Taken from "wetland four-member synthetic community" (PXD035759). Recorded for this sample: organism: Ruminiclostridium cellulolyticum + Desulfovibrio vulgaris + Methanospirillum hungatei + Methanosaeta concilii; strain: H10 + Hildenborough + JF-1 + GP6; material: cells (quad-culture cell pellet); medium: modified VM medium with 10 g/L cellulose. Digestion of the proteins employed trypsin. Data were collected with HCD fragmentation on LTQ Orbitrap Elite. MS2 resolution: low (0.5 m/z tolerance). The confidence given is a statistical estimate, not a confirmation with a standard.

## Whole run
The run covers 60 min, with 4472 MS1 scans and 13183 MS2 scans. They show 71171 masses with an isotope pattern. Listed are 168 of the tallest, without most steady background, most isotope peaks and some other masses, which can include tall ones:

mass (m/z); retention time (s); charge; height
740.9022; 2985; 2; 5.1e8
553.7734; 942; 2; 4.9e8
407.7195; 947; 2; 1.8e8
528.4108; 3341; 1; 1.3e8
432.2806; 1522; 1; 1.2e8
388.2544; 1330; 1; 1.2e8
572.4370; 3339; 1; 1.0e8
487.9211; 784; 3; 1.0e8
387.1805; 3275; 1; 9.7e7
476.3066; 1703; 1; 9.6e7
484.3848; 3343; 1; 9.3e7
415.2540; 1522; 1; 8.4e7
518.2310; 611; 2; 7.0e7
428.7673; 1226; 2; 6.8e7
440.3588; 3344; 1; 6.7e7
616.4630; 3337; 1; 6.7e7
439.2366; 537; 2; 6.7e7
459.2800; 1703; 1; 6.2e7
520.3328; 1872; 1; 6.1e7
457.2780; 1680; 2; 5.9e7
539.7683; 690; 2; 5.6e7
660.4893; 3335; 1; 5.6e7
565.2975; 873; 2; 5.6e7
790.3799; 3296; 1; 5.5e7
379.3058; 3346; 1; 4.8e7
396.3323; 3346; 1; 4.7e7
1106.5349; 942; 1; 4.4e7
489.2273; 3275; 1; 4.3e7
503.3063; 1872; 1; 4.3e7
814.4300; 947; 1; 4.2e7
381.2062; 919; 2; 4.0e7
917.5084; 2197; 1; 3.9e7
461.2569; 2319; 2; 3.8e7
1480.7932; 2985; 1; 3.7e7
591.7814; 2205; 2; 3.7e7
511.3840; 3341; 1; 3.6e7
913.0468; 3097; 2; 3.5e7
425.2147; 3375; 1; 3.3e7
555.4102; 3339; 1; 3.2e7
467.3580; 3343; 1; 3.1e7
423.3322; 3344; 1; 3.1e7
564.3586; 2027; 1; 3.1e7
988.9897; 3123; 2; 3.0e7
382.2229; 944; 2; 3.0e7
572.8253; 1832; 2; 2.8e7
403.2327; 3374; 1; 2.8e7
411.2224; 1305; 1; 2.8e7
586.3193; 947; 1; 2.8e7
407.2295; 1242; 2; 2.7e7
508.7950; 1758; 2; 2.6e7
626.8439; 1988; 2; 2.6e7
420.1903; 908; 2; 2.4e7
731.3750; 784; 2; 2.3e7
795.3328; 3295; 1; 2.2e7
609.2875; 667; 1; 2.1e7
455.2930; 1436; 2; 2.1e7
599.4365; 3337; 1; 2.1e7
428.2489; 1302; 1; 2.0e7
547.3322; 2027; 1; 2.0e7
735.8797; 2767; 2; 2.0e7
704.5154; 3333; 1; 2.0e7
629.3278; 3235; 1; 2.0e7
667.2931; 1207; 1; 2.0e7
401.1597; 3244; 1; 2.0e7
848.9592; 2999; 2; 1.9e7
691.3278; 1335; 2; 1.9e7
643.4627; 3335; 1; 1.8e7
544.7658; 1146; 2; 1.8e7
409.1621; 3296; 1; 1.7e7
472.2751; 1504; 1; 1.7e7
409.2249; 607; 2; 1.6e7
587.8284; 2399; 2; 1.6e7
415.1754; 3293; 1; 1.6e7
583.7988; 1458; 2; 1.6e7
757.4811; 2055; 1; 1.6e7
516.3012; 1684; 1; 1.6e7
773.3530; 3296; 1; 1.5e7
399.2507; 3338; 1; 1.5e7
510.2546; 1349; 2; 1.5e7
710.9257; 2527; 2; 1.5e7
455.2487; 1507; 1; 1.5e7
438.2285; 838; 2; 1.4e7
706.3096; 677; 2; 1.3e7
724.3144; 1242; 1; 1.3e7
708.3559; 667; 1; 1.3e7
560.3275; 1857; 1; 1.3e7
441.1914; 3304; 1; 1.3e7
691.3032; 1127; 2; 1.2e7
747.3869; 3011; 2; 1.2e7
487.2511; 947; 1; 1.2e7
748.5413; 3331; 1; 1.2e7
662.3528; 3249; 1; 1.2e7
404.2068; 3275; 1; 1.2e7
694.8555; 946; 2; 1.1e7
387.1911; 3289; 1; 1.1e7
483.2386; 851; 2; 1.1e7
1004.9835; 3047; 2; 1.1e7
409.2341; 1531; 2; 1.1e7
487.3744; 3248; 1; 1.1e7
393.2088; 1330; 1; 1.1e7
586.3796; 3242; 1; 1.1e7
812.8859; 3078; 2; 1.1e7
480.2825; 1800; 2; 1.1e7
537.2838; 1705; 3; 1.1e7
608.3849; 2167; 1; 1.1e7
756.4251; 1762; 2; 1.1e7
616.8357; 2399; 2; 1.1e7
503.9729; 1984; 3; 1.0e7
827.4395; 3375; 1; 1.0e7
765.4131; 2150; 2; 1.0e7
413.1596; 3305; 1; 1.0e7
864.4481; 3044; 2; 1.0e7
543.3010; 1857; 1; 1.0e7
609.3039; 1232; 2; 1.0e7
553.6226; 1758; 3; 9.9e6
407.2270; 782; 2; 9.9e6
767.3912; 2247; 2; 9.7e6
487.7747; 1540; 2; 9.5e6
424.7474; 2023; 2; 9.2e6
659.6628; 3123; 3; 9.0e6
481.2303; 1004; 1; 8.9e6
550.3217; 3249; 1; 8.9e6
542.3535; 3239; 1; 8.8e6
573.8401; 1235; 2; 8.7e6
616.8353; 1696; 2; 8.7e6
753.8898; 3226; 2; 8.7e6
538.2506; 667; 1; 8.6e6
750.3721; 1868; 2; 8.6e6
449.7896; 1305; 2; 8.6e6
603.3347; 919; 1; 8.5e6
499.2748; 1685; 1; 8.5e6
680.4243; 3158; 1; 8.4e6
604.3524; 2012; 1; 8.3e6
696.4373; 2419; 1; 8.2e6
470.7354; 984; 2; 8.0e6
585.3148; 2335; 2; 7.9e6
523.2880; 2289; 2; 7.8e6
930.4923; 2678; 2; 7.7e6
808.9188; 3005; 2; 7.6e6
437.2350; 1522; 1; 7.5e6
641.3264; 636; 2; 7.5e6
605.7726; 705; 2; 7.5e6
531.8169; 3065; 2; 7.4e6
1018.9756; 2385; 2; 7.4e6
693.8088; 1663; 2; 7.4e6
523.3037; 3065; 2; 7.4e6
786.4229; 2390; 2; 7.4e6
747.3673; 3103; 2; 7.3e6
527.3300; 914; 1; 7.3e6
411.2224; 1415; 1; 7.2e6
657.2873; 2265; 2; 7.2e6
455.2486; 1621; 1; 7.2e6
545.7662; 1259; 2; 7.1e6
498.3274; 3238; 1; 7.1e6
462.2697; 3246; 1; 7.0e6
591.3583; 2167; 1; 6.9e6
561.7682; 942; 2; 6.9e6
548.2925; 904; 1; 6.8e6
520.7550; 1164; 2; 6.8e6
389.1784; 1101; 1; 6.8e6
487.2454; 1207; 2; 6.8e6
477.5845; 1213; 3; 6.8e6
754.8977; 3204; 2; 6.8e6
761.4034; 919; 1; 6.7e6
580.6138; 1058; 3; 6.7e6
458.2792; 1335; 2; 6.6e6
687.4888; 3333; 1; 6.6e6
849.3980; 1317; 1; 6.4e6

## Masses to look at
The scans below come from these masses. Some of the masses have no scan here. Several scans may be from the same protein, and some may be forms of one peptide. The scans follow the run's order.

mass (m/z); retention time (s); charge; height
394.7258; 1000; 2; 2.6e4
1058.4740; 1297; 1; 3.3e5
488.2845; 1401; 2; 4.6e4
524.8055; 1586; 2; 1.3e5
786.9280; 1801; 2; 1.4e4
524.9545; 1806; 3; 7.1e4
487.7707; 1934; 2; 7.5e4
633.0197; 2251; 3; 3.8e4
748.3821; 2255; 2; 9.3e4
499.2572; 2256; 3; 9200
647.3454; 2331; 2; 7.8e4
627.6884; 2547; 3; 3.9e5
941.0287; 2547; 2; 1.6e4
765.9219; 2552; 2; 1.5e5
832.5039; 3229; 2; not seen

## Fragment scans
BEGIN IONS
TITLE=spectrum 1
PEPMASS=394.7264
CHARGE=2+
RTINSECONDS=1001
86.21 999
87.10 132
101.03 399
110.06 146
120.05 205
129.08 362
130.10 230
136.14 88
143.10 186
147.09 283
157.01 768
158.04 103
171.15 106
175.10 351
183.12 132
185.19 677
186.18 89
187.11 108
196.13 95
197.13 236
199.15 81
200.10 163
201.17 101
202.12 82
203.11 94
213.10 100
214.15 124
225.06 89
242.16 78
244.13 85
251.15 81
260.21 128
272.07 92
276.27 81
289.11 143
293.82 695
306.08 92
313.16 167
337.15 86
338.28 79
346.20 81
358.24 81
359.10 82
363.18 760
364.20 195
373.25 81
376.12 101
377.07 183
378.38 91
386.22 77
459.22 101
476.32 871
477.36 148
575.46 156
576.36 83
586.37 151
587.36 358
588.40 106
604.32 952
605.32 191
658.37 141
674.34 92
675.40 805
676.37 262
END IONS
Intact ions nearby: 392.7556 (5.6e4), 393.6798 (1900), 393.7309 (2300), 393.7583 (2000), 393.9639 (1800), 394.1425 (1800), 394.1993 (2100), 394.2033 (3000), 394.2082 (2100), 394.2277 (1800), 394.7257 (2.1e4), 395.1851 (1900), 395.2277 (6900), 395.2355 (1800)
Match: LAQLGMR (0.95)
Peak labels: [(604.32, "y5"), (476.32, "y4"), (675.40, "y6"), (157.01, "a2 or y1-H2O"), (363.18, "y3"), (185.19, "b2"), (175.10, "y1"), (676.37, "y6 isotope"), (364.20, "y3 isotope"), (605.32, "y5 isotope"), (313.16, "b3"), (477.36, "y4 isotope"), (289.11, "y2-NH3"), (658.37, "y6-NH3"), (459.22, "y4-NH3"), (306.08, "y2"), (346.20, "y3-NH3"), (242.16, "b5^2+")]

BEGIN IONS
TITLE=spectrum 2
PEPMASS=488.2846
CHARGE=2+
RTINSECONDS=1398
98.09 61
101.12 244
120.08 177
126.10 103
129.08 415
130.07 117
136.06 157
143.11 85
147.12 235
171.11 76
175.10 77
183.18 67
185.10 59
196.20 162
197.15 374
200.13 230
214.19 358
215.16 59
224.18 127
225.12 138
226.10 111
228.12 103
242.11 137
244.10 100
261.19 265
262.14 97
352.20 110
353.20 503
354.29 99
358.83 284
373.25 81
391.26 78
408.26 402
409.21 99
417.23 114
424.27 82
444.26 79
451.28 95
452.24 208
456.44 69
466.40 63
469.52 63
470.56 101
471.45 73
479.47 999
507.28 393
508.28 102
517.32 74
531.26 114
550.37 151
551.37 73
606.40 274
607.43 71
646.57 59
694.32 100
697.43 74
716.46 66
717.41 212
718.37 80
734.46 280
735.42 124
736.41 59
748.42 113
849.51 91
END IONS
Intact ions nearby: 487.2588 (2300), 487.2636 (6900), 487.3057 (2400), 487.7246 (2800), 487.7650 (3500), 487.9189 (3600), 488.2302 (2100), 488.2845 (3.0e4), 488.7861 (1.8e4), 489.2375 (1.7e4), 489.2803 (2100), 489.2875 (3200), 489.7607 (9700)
Match: QIQVVFNK (0.99)
Peak labels: [(479.47, "precursor-H2O^2+"), (353.20, "b3-NH3"), (129.08, "y1-H2O"), (408.26, "y3"), (507.28, "y4"), (214.19, "a2"), (734.46, "y6"), (606.40, "y5"), (261.19, "y2"), (101.12, "a1"), (147.12, "y1"), (717.41, "y6-NH3"), (452.24, "b4-NH3"), (120.08, "imm F"), (550.37, "b5-H2O"), (225.12, "b2-NH3"), (242.11, "b2"), (224.18, "b2-H2O"), (735.42, "y6 isotope"), (352.20, "b3-H2O"), (508.28, "y4 isotope"), (354.29, "b3-NH3 isotope"), (409.21, "y3 isotope"), (451.28, "b4-H2O"), (424.27, "y7^2+"), (718.37, "y6-NH3 isotope"), (391.26, "y3-NH3"), (697.43, "b6-H2O"), (607.43, "y5 isotope"), (716.46, "y6-H2O")]

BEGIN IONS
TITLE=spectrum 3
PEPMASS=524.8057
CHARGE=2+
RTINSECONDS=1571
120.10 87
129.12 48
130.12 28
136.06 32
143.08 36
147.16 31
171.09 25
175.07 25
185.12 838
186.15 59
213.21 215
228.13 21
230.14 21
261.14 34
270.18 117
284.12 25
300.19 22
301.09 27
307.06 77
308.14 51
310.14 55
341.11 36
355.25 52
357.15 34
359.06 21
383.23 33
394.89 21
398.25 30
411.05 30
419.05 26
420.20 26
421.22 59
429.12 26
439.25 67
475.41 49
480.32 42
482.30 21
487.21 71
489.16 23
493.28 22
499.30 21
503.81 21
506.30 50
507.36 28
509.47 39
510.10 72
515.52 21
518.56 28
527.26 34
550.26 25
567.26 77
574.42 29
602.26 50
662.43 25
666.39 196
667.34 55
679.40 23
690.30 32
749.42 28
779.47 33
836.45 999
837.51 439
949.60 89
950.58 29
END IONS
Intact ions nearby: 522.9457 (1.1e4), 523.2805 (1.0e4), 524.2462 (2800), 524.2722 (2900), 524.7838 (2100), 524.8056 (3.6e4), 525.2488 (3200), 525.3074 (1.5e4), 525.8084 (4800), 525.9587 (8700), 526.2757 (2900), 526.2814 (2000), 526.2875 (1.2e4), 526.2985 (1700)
Match: VIGIVQQ[Deamidated]YK (0.80); else VIGIVQ[Deamidated]QYK (0.20)
Too few site-determining ions to place the modification firmly.
Peak labels under the best match: [(836.45, "y7"), (185.12, "a2"), (837.51, "y7 isotope"), (213.21, "b2"), (666.39, "y5"), (270.18, "b3"), (949.60, "y8"), (567.26, "y4"), (439.25, "y3"), (421.22, "y3-H2O"), (310.14, "y2"), (667.34, "y5 isotope"), (355.25, "a4"), (129.12, "y1-H2O"), (383.23, "b4"), (779.47, "y6"), (136.06, "imm Y"), (147.16, "y1"), (950.58, "y8 isotope"), (550.26, "y4-NH3"), (482.30, "b5")]

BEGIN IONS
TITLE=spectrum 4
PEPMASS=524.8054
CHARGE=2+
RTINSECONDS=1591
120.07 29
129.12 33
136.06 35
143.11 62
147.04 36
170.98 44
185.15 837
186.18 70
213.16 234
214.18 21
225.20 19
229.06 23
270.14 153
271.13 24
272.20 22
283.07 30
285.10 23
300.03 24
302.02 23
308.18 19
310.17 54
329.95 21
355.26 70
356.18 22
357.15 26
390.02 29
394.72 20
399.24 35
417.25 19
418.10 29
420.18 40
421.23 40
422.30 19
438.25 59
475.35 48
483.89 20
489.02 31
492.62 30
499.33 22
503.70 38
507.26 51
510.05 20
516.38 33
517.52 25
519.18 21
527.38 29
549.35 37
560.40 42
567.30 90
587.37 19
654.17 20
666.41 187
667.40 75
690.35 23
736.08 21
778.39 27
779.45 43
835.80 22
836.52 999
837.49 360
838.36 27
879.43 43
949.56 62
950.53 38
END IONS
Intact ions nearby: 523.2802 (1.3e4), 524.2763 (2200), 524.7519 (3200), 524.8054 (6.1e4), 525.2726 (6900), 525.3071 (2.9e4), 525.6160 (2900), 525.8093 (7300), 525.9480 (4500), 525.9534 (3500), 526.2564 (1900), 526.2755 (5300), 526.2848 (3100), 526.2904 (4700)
Match: VIGIVQ[Deamidated]QYK (0.98)
Peak labels: [(836.52, "y7"), (185.15, "a2"), (837.49, "y7 isotope"), (213.16, "b2"), (666.41, "y5"), (270.14, "b3"), (567.30, "y4"), (667.40, "y5 isotope"), (355.26, "a4"), (949.56, "y8"), (438.25, "y3"), (310.17, "y2"), (779.45, "y6"), (421.23, "y3-NH3"), (950.53, "y8 isotope"), (147.04, "y1"), (136.06, "imm Y"), (129.12, "y1-H2O")]

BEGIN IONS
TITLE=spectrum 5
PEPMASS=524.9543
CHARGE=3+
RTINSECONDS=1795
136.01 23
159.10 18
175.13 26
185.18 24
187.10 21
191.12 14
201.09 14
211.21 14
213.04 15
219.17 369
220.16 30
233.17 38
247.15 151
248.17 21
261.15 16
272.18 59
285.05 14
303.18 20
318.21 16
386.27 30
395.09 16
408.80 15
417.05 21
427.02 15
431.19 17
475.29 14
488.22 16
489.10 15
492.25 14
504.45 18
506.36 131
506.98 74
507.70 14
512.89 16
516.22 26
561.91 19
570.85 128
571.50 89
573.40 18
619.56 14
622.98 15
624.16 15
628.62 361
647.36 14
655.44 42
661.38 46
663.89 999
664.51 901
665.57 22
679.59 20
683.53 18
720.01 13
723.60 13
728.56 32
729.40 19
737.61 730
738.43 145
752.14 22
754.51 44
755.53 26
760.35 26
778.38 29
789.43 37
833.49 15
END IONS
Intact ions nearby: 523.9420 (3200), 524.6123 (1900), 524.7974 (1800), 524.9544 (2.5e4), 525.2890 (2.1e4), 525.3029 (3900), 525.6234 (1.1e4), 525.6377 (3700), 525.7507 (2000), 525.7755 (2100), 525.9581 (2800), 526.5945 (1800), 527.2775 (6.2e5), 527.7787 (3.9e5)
Match: VFADETRPLLQGAR (0.99)
Peak labels: [(663.89, "y12^2+"), (664.51, "b12^2+"), (737.61, "y13^2+"), (219.17, "a2"), (628.62, "y11^2+"), (247.15, "b2"), (506.36, "y9^2+ or b9-H2O^2+"), (570.85, "y10^2+"), (754.51, "y7"), (755.53, "y7 isotope"), (175.13, "y1"), (303.18, "y3")]

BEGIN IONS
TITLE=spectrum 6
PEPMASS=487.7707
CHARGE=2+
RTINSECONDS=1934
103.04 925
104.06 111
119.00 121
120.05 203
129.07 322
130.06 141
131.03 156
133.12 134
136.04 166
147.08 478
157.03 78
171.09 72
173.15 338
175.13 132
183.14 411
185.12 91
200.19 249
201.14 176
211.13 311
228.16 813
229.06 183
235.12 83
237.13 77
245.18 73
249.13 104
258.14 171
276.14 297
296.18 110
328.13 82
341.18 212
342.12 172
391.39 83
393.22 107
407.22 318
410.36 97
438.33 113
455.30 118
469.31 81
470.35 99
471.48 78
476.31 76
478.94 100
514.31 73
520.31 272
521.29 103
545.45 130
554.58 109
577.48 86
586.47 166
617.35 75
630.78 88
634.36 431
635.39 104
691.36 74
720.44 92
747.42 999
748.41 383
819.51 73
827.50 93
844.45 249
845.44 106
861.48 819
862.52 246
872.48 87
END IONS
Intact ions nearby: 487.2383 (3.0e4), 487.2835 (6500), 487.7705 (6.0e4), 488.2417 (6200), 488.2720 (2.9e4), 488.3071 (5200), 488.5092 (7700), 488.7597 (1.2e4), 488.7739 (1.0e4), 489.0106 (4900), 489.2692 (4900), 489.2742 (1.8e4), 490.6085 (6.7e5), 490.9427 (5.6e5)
Match: LNLNLMEK (0.99)
Peak labels: [(747.42, "y6"), (861.48, "y7"), (228.16, "b2"), (147.08, "y1"), (634.36, "y5"), (748.41, "y6 isotope"), (129.07, "y1-H2O"), (407.22, "y3"), (211.13, "b2-NH3"), (276.14, "y2"), (520.31, "y4"), (200.19, "a2"), (844.45, "y7-NH3"), (862.52, "y7 isotope"), (341.18, "b3"), (258.14, "y2-H2O"), (455.30, "b4"), (438.33, "b4-NH3"), (104.06, "imm M"), (845.44, "y7-NH3 isotope"), (635.39, "y5 isotope"), (521.29, "y4 isotope"), (478.94, "precursor-H2O^2+"), (617.35, "y5-NH3")]

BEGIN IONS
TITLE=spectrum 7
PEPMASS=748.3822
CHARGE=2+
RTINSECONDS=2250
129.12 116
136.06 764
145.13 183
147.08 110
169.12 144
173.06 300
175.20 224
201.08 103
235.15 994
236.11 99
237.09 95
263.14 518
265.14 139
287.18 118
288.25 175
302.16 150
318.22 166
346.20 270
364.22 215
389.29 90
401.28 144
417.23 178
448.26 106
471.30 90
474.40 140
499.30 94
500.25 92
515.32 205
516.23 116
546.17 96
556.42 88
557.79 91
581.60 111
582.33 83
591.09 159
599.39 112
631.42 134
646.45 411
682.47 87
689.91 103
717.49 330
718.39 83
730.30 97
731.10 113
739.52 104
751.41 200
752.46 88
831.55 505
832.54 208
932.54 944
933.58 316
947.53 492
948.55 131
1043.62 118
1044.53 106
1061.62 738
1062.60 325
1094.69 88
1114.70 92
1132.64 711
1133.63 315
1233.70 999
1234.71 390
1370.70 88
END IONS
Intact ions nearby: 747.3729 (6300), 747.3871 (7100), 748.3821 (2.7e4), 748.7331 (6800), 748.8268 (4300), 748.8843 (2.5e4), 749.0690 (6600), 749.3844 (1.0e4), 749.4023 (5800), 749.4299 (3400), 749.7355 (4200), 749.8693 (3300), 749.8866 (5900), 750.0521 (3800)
Match: VYTAETNAMNILR (0.99)
Peak labels: [(1233.70, "y11"), (235.15, "a2"), (932.54, "y8"), (136.06, "imm Y"), (1061.62, "y9"), (1132.64, "y10"), (263.14, "b2"), (831.55, "y7"), (646.45, "y5"), (1234.71, "y11 isotope"), (717.49, "y6"), (1062.60, "y9 isotope"), (933.58, "y8 isotope"), (1133.63, "y10 isotope"), (346.20, "b3-H2O"), (175.20, "y1"), (364.22, "b3"), (832.54, "y7 isotope"), (515.32, "y4"), (751.41, "a7"), (417.23, "b4-H2O"), (288.25, "y2"), (401.28, "y3"), (1043.62, "y9-H2O"), (739.52, "precursor-H2O^2+"), (718.39, "y6 isotope")]

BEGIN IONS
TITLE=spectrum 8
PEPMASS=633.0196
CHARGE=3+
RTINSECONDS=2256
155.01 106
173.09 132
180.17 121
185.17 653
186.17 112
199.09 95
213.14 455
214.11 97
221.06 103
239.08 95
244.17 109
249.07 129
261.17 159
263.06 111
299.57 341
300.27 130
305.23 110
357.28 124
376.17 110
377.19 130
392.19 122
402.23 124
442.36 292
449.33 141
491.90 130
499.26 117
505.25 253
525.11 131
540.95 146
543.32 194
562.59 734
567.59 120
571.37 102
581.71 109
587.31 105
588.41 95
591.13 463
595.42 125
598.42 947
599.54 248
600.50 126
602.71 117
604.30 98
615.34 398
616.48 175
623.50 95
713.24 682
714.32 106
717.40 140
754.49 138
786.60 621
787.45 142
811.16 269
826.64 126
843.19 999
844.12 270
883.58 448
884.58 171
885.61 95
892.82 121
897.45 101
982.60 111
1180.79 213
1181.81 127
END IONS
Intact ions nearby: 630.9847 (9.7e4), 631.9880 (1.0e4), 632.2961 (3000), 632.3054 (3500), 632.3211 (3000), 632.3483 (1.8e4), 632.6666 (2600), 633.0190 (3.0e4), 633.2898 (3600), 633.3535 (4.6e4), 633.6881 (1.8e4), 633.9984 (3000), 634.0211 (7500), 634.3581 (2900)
Match: LVIM[Oxidation]DEPTVGLDPVVRK (0.99)
Peak labels: [(843.19, "y15^2+"), (598.42, "y5"), (562.59, "y15^3+"), (713.24, "y13^2+"), (185.17, "a2"), (786.60, "y14^2+"), (591.13, "y11^2+"), (213.14, "b2"), (883.58, "y8"), (442.36, "y8^2+"), (599.54, "y5 isotope"), (1180.79, "y11"), (884.58, "y8 isotope"), (449.33, "b8-H2O^2+"), (717.40, "b6"), (491.90, "y9^2+"), (1181.81, "y11 isotope"), (826.64, "y7"), (402.23, "y3"), (357.28, "y6^2+"), (892.82, "y16^2+"), (982.60, "y9"), (897.45, "b8-H2O")]

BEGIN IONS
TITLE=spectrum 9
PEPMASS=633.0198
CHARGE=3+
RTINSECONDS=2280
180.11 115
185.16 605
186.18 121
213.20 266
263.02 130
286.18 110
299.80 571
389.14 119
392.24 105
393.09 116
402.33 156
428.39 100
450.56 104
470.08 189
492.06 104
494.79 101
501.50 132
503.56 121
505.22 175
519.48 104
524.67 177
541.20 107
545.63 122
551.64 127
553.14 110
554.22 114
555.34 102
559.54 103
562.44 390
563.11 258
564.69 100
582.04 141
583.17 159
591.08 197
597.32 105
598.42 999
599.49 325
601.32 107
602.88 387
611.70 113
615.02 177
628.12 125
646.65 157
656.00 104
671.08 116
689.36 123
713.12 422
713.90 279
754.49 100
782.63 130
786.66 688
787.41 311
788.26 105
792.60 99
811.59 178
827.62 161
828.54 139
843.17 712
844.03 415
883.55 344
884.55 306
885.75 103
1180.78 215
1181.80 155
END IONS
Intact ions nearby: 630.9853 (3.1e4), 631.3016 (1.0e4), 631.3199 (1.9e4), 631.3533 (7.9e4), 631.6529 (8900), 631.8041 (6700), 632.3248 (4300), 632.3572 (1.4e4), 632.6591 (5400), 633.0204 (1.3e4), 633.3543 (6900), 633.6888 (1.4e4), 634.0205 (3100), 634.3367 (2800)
The same precursor as scan 8 and at about the same time. Recurring here: that scan's y8, y9^2+, y11, y11^2+, y13^2+, y14^2+, y15^2+ and y15^3+.
Match: LVIM[Oxidation]DEPTVGLDPVVRK (0.99)
Peak labels: [(598.42, "y5"), (843.17, "y15^2+"), (786.66, "y14^2+"), (185.16, "a2"), (299.80, "y5^2+"), (713.12, "y13^2+"), (562.44, "y15^3+"), (883.55, "y8"), (599.49, "y5 isotope"), (213.20, "b2"), (1180.78, "y11"), (591.08, "y11^2+"), (402.33, "y3"), (1181.80, "y11 isotope"), (582.04, "y11-H2O^2+"), (501.50, "y4"), (689.36, "a6"), (286.18, "y2-NH3"), (492.06, "y9^2+")]

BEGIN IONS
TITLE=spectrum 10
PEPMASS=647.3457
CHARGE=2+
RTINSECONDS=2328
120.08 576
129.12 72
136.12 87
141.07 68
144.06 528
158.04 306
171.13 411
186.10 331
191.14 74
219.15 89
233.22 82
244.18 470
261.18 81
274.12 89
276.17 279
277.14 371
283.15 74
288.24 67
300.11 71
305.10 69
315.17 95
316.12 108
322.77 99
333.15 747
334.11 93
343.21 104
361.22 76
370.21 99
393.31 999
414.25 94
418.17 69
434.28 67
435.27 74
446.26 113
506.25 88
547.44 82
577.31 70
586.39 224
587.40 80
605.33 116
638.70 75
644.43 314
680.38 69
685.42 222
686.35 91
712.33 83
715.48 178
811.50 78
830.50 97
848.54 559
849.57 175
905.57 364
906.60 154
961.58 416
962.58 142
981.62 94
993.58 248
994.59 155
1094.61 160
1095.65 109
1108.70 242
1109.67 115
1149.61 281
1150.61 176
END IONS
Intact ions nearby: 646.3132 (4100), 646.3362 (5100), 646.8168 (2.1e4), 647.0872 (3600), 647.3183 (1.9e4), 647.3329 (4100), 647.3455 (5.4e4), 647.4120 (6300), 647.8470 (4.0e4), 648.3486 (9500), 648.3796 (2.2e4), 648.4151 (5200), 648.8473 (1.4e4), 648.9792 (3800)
Match: NAFLYVGDAVPK (0.99)
Peak labels: [(333.15, "b3"), (120.08, "imm F"), (848.54, "y8"), (244.18, "y2"), (961.58, "y9"), (186.10, "b2"), (158.04, "a2"), (1108.70, "y10"), (586.39, "y6"), (685.42, "y7"), (849.57, "y8 isotope"), (962.58, "y9 isotope"), (1109.67, "y10 isotope"), (446.26, "b4"), (316.12, "b3-NH3"), (343.21, "y3 or y7^2+"), (830.50, "y8-H2O"), (315.17, "b3-H2O"), (414.25, "y4"), (686.35, "y7 isotope"), (136.12, "imm Y"), (587.40, "y6 isotope"), (129.12, "y1-H2O"), (305.10, "a3"), (680.38, "a6"), (418.17, "a4")]

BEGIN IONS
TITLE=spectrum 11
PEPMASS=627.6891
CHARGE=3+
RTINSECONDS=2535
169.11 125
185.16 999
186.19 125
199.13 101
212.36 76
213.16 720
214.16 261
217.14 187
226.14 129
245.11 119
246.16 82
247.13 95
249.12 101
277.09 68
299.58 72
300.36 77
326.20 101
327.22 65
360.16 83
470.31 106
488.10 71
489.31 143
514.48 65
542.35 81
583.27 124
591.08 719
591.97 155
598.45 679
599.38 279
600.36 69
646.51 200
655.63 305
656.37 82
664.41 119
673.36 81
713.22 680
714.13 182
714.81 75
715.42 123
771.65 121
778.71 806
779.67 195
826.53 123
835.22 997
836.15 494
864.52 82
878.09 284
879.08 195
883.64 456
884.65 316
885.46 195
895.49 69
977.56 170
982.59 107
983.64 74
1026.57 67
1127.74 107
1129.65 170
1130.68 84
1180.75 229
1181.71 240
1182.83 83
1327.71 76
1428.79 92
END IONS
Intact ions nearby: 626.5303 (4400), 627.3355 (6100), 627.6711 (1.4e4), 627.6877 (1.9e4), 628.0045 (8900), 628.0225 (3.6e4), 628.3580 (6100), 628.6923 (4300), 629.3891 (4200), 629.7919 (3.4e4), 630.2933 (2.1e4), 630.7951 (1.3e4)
Against scan 8, this peptide measures about 15.99 Da lighter. Recurring here: that scan's b2, y5, y7, y8, y9, y11, y11^2+ and y13^2+. Shifted by that mass, divided by the ion's charge: that scan's y14^2+ to 778.71, y15^2+ to 835.22.
Match: LVIMDEPTVGLDPVVRK (0.99)
Peak labels: [(185.16, "a2"), (835.22, "y15^2+"), (778.71, "y14^2+"), (213.16, "b2"), (591.08, "y11^2+"), (713.22, "y13^2+"), (598.45, "y5"), (883.64, "y8"), (655.63, "y12^2+"), (599.38, "y5 isotope"), (1180.75, "y11"), (646.51, "y12-H2O^2+"), (826.53, "y7"), (982.59, "y9"), (326.20, "b3"), (542.35, "y10^2+"), (673.36, "a6"), (983.64, "y9 isotope")]

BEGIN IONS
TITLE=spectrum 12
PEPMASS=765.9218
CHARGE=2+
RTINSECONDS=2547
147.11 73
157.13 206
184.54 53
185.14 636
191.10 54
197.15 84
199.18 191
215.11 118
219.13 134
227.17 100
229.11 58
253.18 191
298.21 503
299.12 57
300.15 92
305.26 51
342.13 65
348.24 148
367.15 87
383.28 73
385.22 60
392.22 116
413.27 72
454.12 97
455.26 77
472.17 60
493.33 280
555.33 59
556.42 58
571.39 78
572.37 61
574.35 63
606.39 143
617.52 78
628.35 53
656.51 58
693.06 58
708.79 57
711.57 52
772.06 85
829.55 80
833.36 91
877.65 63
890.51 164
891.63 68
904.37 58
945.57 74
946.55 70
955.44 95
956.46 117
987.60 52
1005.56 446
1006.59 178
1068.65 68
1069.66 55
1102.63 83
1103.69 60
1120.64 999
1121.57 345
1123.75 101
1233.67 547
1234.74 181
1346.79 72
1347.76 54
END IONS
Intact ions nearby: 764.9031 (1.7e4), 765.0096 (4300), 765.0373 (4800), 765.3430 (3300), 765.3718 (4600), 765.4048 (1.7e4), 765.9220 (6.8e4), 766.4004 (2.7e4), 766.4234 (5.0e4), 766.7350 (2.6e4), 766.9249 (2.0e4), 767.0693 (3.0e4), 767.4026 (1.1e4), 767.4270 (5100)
Match: IAIIDN[Deamidated]GNLLTSGTK (0.98)
Peak labels: [(1120.64, "y11"), (185.14, "b2"), (1233.67, "y12"), (298.21, "b3"), (1005.56, "y10"), (1121.57, "y11 isotope"), (493.33, "y5"), (157.13, "a2"), (1234.74, "y12 isotope"), (1006.59, "y10 isotope"), (890.51, "y9"), (606.39, "y6"), (392.22, "y4"), (833.36, "y8"), (1102.63, "y11-H2O"), (617.52, "y12^2+"), (383.28, "a4"), (147.11, "y1"), (1346.79, "y13"), (891.63, "y9 isotope"), (1103.69, "y11-H2O isotope"), (1347.76, "y13 isotope"), (987.60, "y10-H2O"), (305.26, "y3")]

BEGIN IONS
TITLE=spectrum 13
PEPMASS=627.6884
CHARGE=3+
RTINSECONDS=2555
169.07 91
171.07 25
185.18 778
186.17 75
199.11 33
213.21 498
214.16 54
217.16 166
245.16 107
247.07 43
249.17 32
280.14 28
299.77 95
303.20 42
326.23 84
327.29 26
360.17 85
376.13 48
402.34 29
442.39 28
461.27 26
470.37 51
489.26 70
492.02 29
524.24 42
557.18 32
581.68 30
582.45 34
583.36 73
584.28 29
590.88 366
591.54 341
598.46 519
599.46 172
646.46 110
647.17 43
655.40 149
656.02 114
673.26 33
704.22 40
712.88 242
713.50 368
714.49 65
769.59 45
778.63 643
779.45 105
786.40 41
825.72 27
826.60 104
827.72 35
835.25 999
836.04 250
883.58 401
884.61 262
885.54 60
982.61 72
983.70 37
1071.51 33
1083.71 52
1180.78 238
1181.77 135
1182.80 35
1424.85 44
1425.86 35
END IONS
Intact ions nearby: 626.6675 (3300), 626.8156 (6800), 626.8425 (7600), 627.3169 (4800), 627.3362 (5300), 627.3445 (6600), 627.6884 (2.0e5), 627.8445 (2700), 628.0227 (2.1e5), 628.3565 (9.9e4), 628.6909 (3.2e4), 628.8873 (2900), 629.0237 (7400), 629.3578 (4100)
Same precursor as scan 11 and at about the same time. Recurring here: that scan's y8, y9, y11, y11^2+, y12^2+, y13^2+, y14^2+ and y15^2+.
Match: LVIMDEPTVGLDPVVRK (0.99)
Peak labels: [(835.25, "y15^2+"), (185.18, "a2"), (778.63, "y14^2+"), (598.46, "y5"), (213.21, "b2"), (883.58, "y8"), (713.50, "y6"), (590.88, "y11^2+"), (712.88, "y13^2+"), (1180.78, "y11"), (599.46, "y5 isotope"), (655.40, "y12^2+"), (1181.77, "y11 isotope"), (646.46, "y12-H2O^2+"), (826.60, "y7"), (299.77, "y5^2+"), (326.23, "b3"), (982.61, "y9"), (714.49, "y6 isotope"), (1083.71, "y10"), (769.59, "y14-H2O^2+"), (1424.85, "y13"), (303.20, "y2"), (983.70, "y9 isotope"), (1425.86, "y13 isotope"), (827.72, "y7 isotope"), (492.02, "y9^2+"), (402.34, "y3"), (442.39, "y8^2+")]

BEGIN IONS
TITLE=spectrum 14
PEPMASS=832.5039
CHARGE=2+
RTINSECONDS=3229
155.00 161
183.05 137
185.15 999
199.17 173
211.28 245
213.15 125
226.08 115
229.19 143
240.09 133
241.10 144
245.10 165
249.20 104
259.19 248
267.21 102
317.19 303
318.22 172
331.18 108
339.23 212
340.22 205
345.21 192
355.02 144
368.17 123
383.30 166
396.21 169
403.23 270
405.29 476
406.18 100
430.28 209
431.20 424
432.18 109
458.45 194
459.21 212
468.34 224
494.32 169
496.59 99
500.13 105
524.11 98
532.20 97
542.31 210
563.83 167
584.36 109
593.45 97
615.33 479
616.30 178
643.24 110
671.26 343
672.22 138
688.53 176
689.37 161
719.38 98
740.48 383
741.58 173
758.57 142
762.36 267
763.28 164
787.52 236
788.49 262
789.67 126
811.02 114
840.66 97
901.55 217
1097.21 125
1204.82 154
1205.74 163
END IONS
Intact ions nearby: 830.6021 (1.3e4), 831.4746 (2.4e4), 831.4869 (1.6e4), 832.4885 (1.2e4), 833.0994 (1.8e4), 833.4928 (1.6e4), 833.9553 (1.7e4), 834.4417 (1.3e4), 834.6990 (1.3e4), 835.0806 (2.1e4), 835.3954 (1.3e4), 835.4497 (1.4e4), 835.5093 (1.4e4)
Match: unknown

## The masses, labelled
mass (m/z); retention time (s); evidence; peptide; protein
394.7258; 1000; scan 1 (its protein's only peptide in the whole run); LAQLGMR; Uncharacterized protein (B8I1N3) (rests on one peptide)
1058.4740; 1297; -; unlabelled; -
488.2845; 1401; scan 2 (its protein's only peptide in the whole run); QIQVVFNK; SLH domain-containing protein (B8I1Q2) (rests on one peptide)
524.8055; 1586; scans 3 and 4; VIGIVQ[Deamidated]QYK; ABC transporter related (B8I968)
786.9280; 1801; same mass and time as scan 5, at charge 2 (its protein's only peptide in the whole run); VFADETRPLLQGAR; mtnA (rests on one peptide)
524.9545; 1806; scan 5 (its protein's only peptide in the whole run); VFADETRPLLQGAR; mtnA (rests on one peptide)
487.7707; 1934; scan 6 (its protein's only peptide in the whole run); LNLNLMEK; MotA/TolQ/ExbB proton channel (B8I571) (rests on one peptide)
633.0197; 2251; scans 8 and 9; LVIM[Oxidation]DEPTVGLDPVVRK; ABC transporter related (B8I968)
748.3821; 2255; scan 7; VYTAETNAMNILR; Ribonuclease G (B8I175)
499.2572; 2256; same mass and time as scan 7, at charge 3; VYTAETNAMNILR; Ribonuclease G (B8I175)
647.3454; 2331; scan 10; NAFLYVGDAVPK; Ribonuclease G (B8I175)
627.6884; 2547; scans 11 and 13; LVIMDEPTVGLDPVVRK; ABC transporter related (B8I968)
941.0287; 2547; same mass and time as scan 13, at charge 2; LVIMDEPTVGLDPVVRK; ABC transporter related (B8I968)
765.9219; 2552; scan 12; IAIIDN[Deamidated]GNLLTSGTK; ABC transporter related (B8I968)
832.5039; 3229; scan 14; unlabelled; -

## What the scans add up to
- Scans 3, 4, 8, 9, 11, 12 and 13: 3 peptides of ABC transporter related (Ccel_0966, B8I968). These scans cover residues 76-84, 150-166 and 199-213 of its 310 residues.
- Scans 7 and 10: 2 peptides of Ribonuclease G (Ccel_1319, B8I175). These scans cover residues 65-76 and 416-428 of its 494 residues.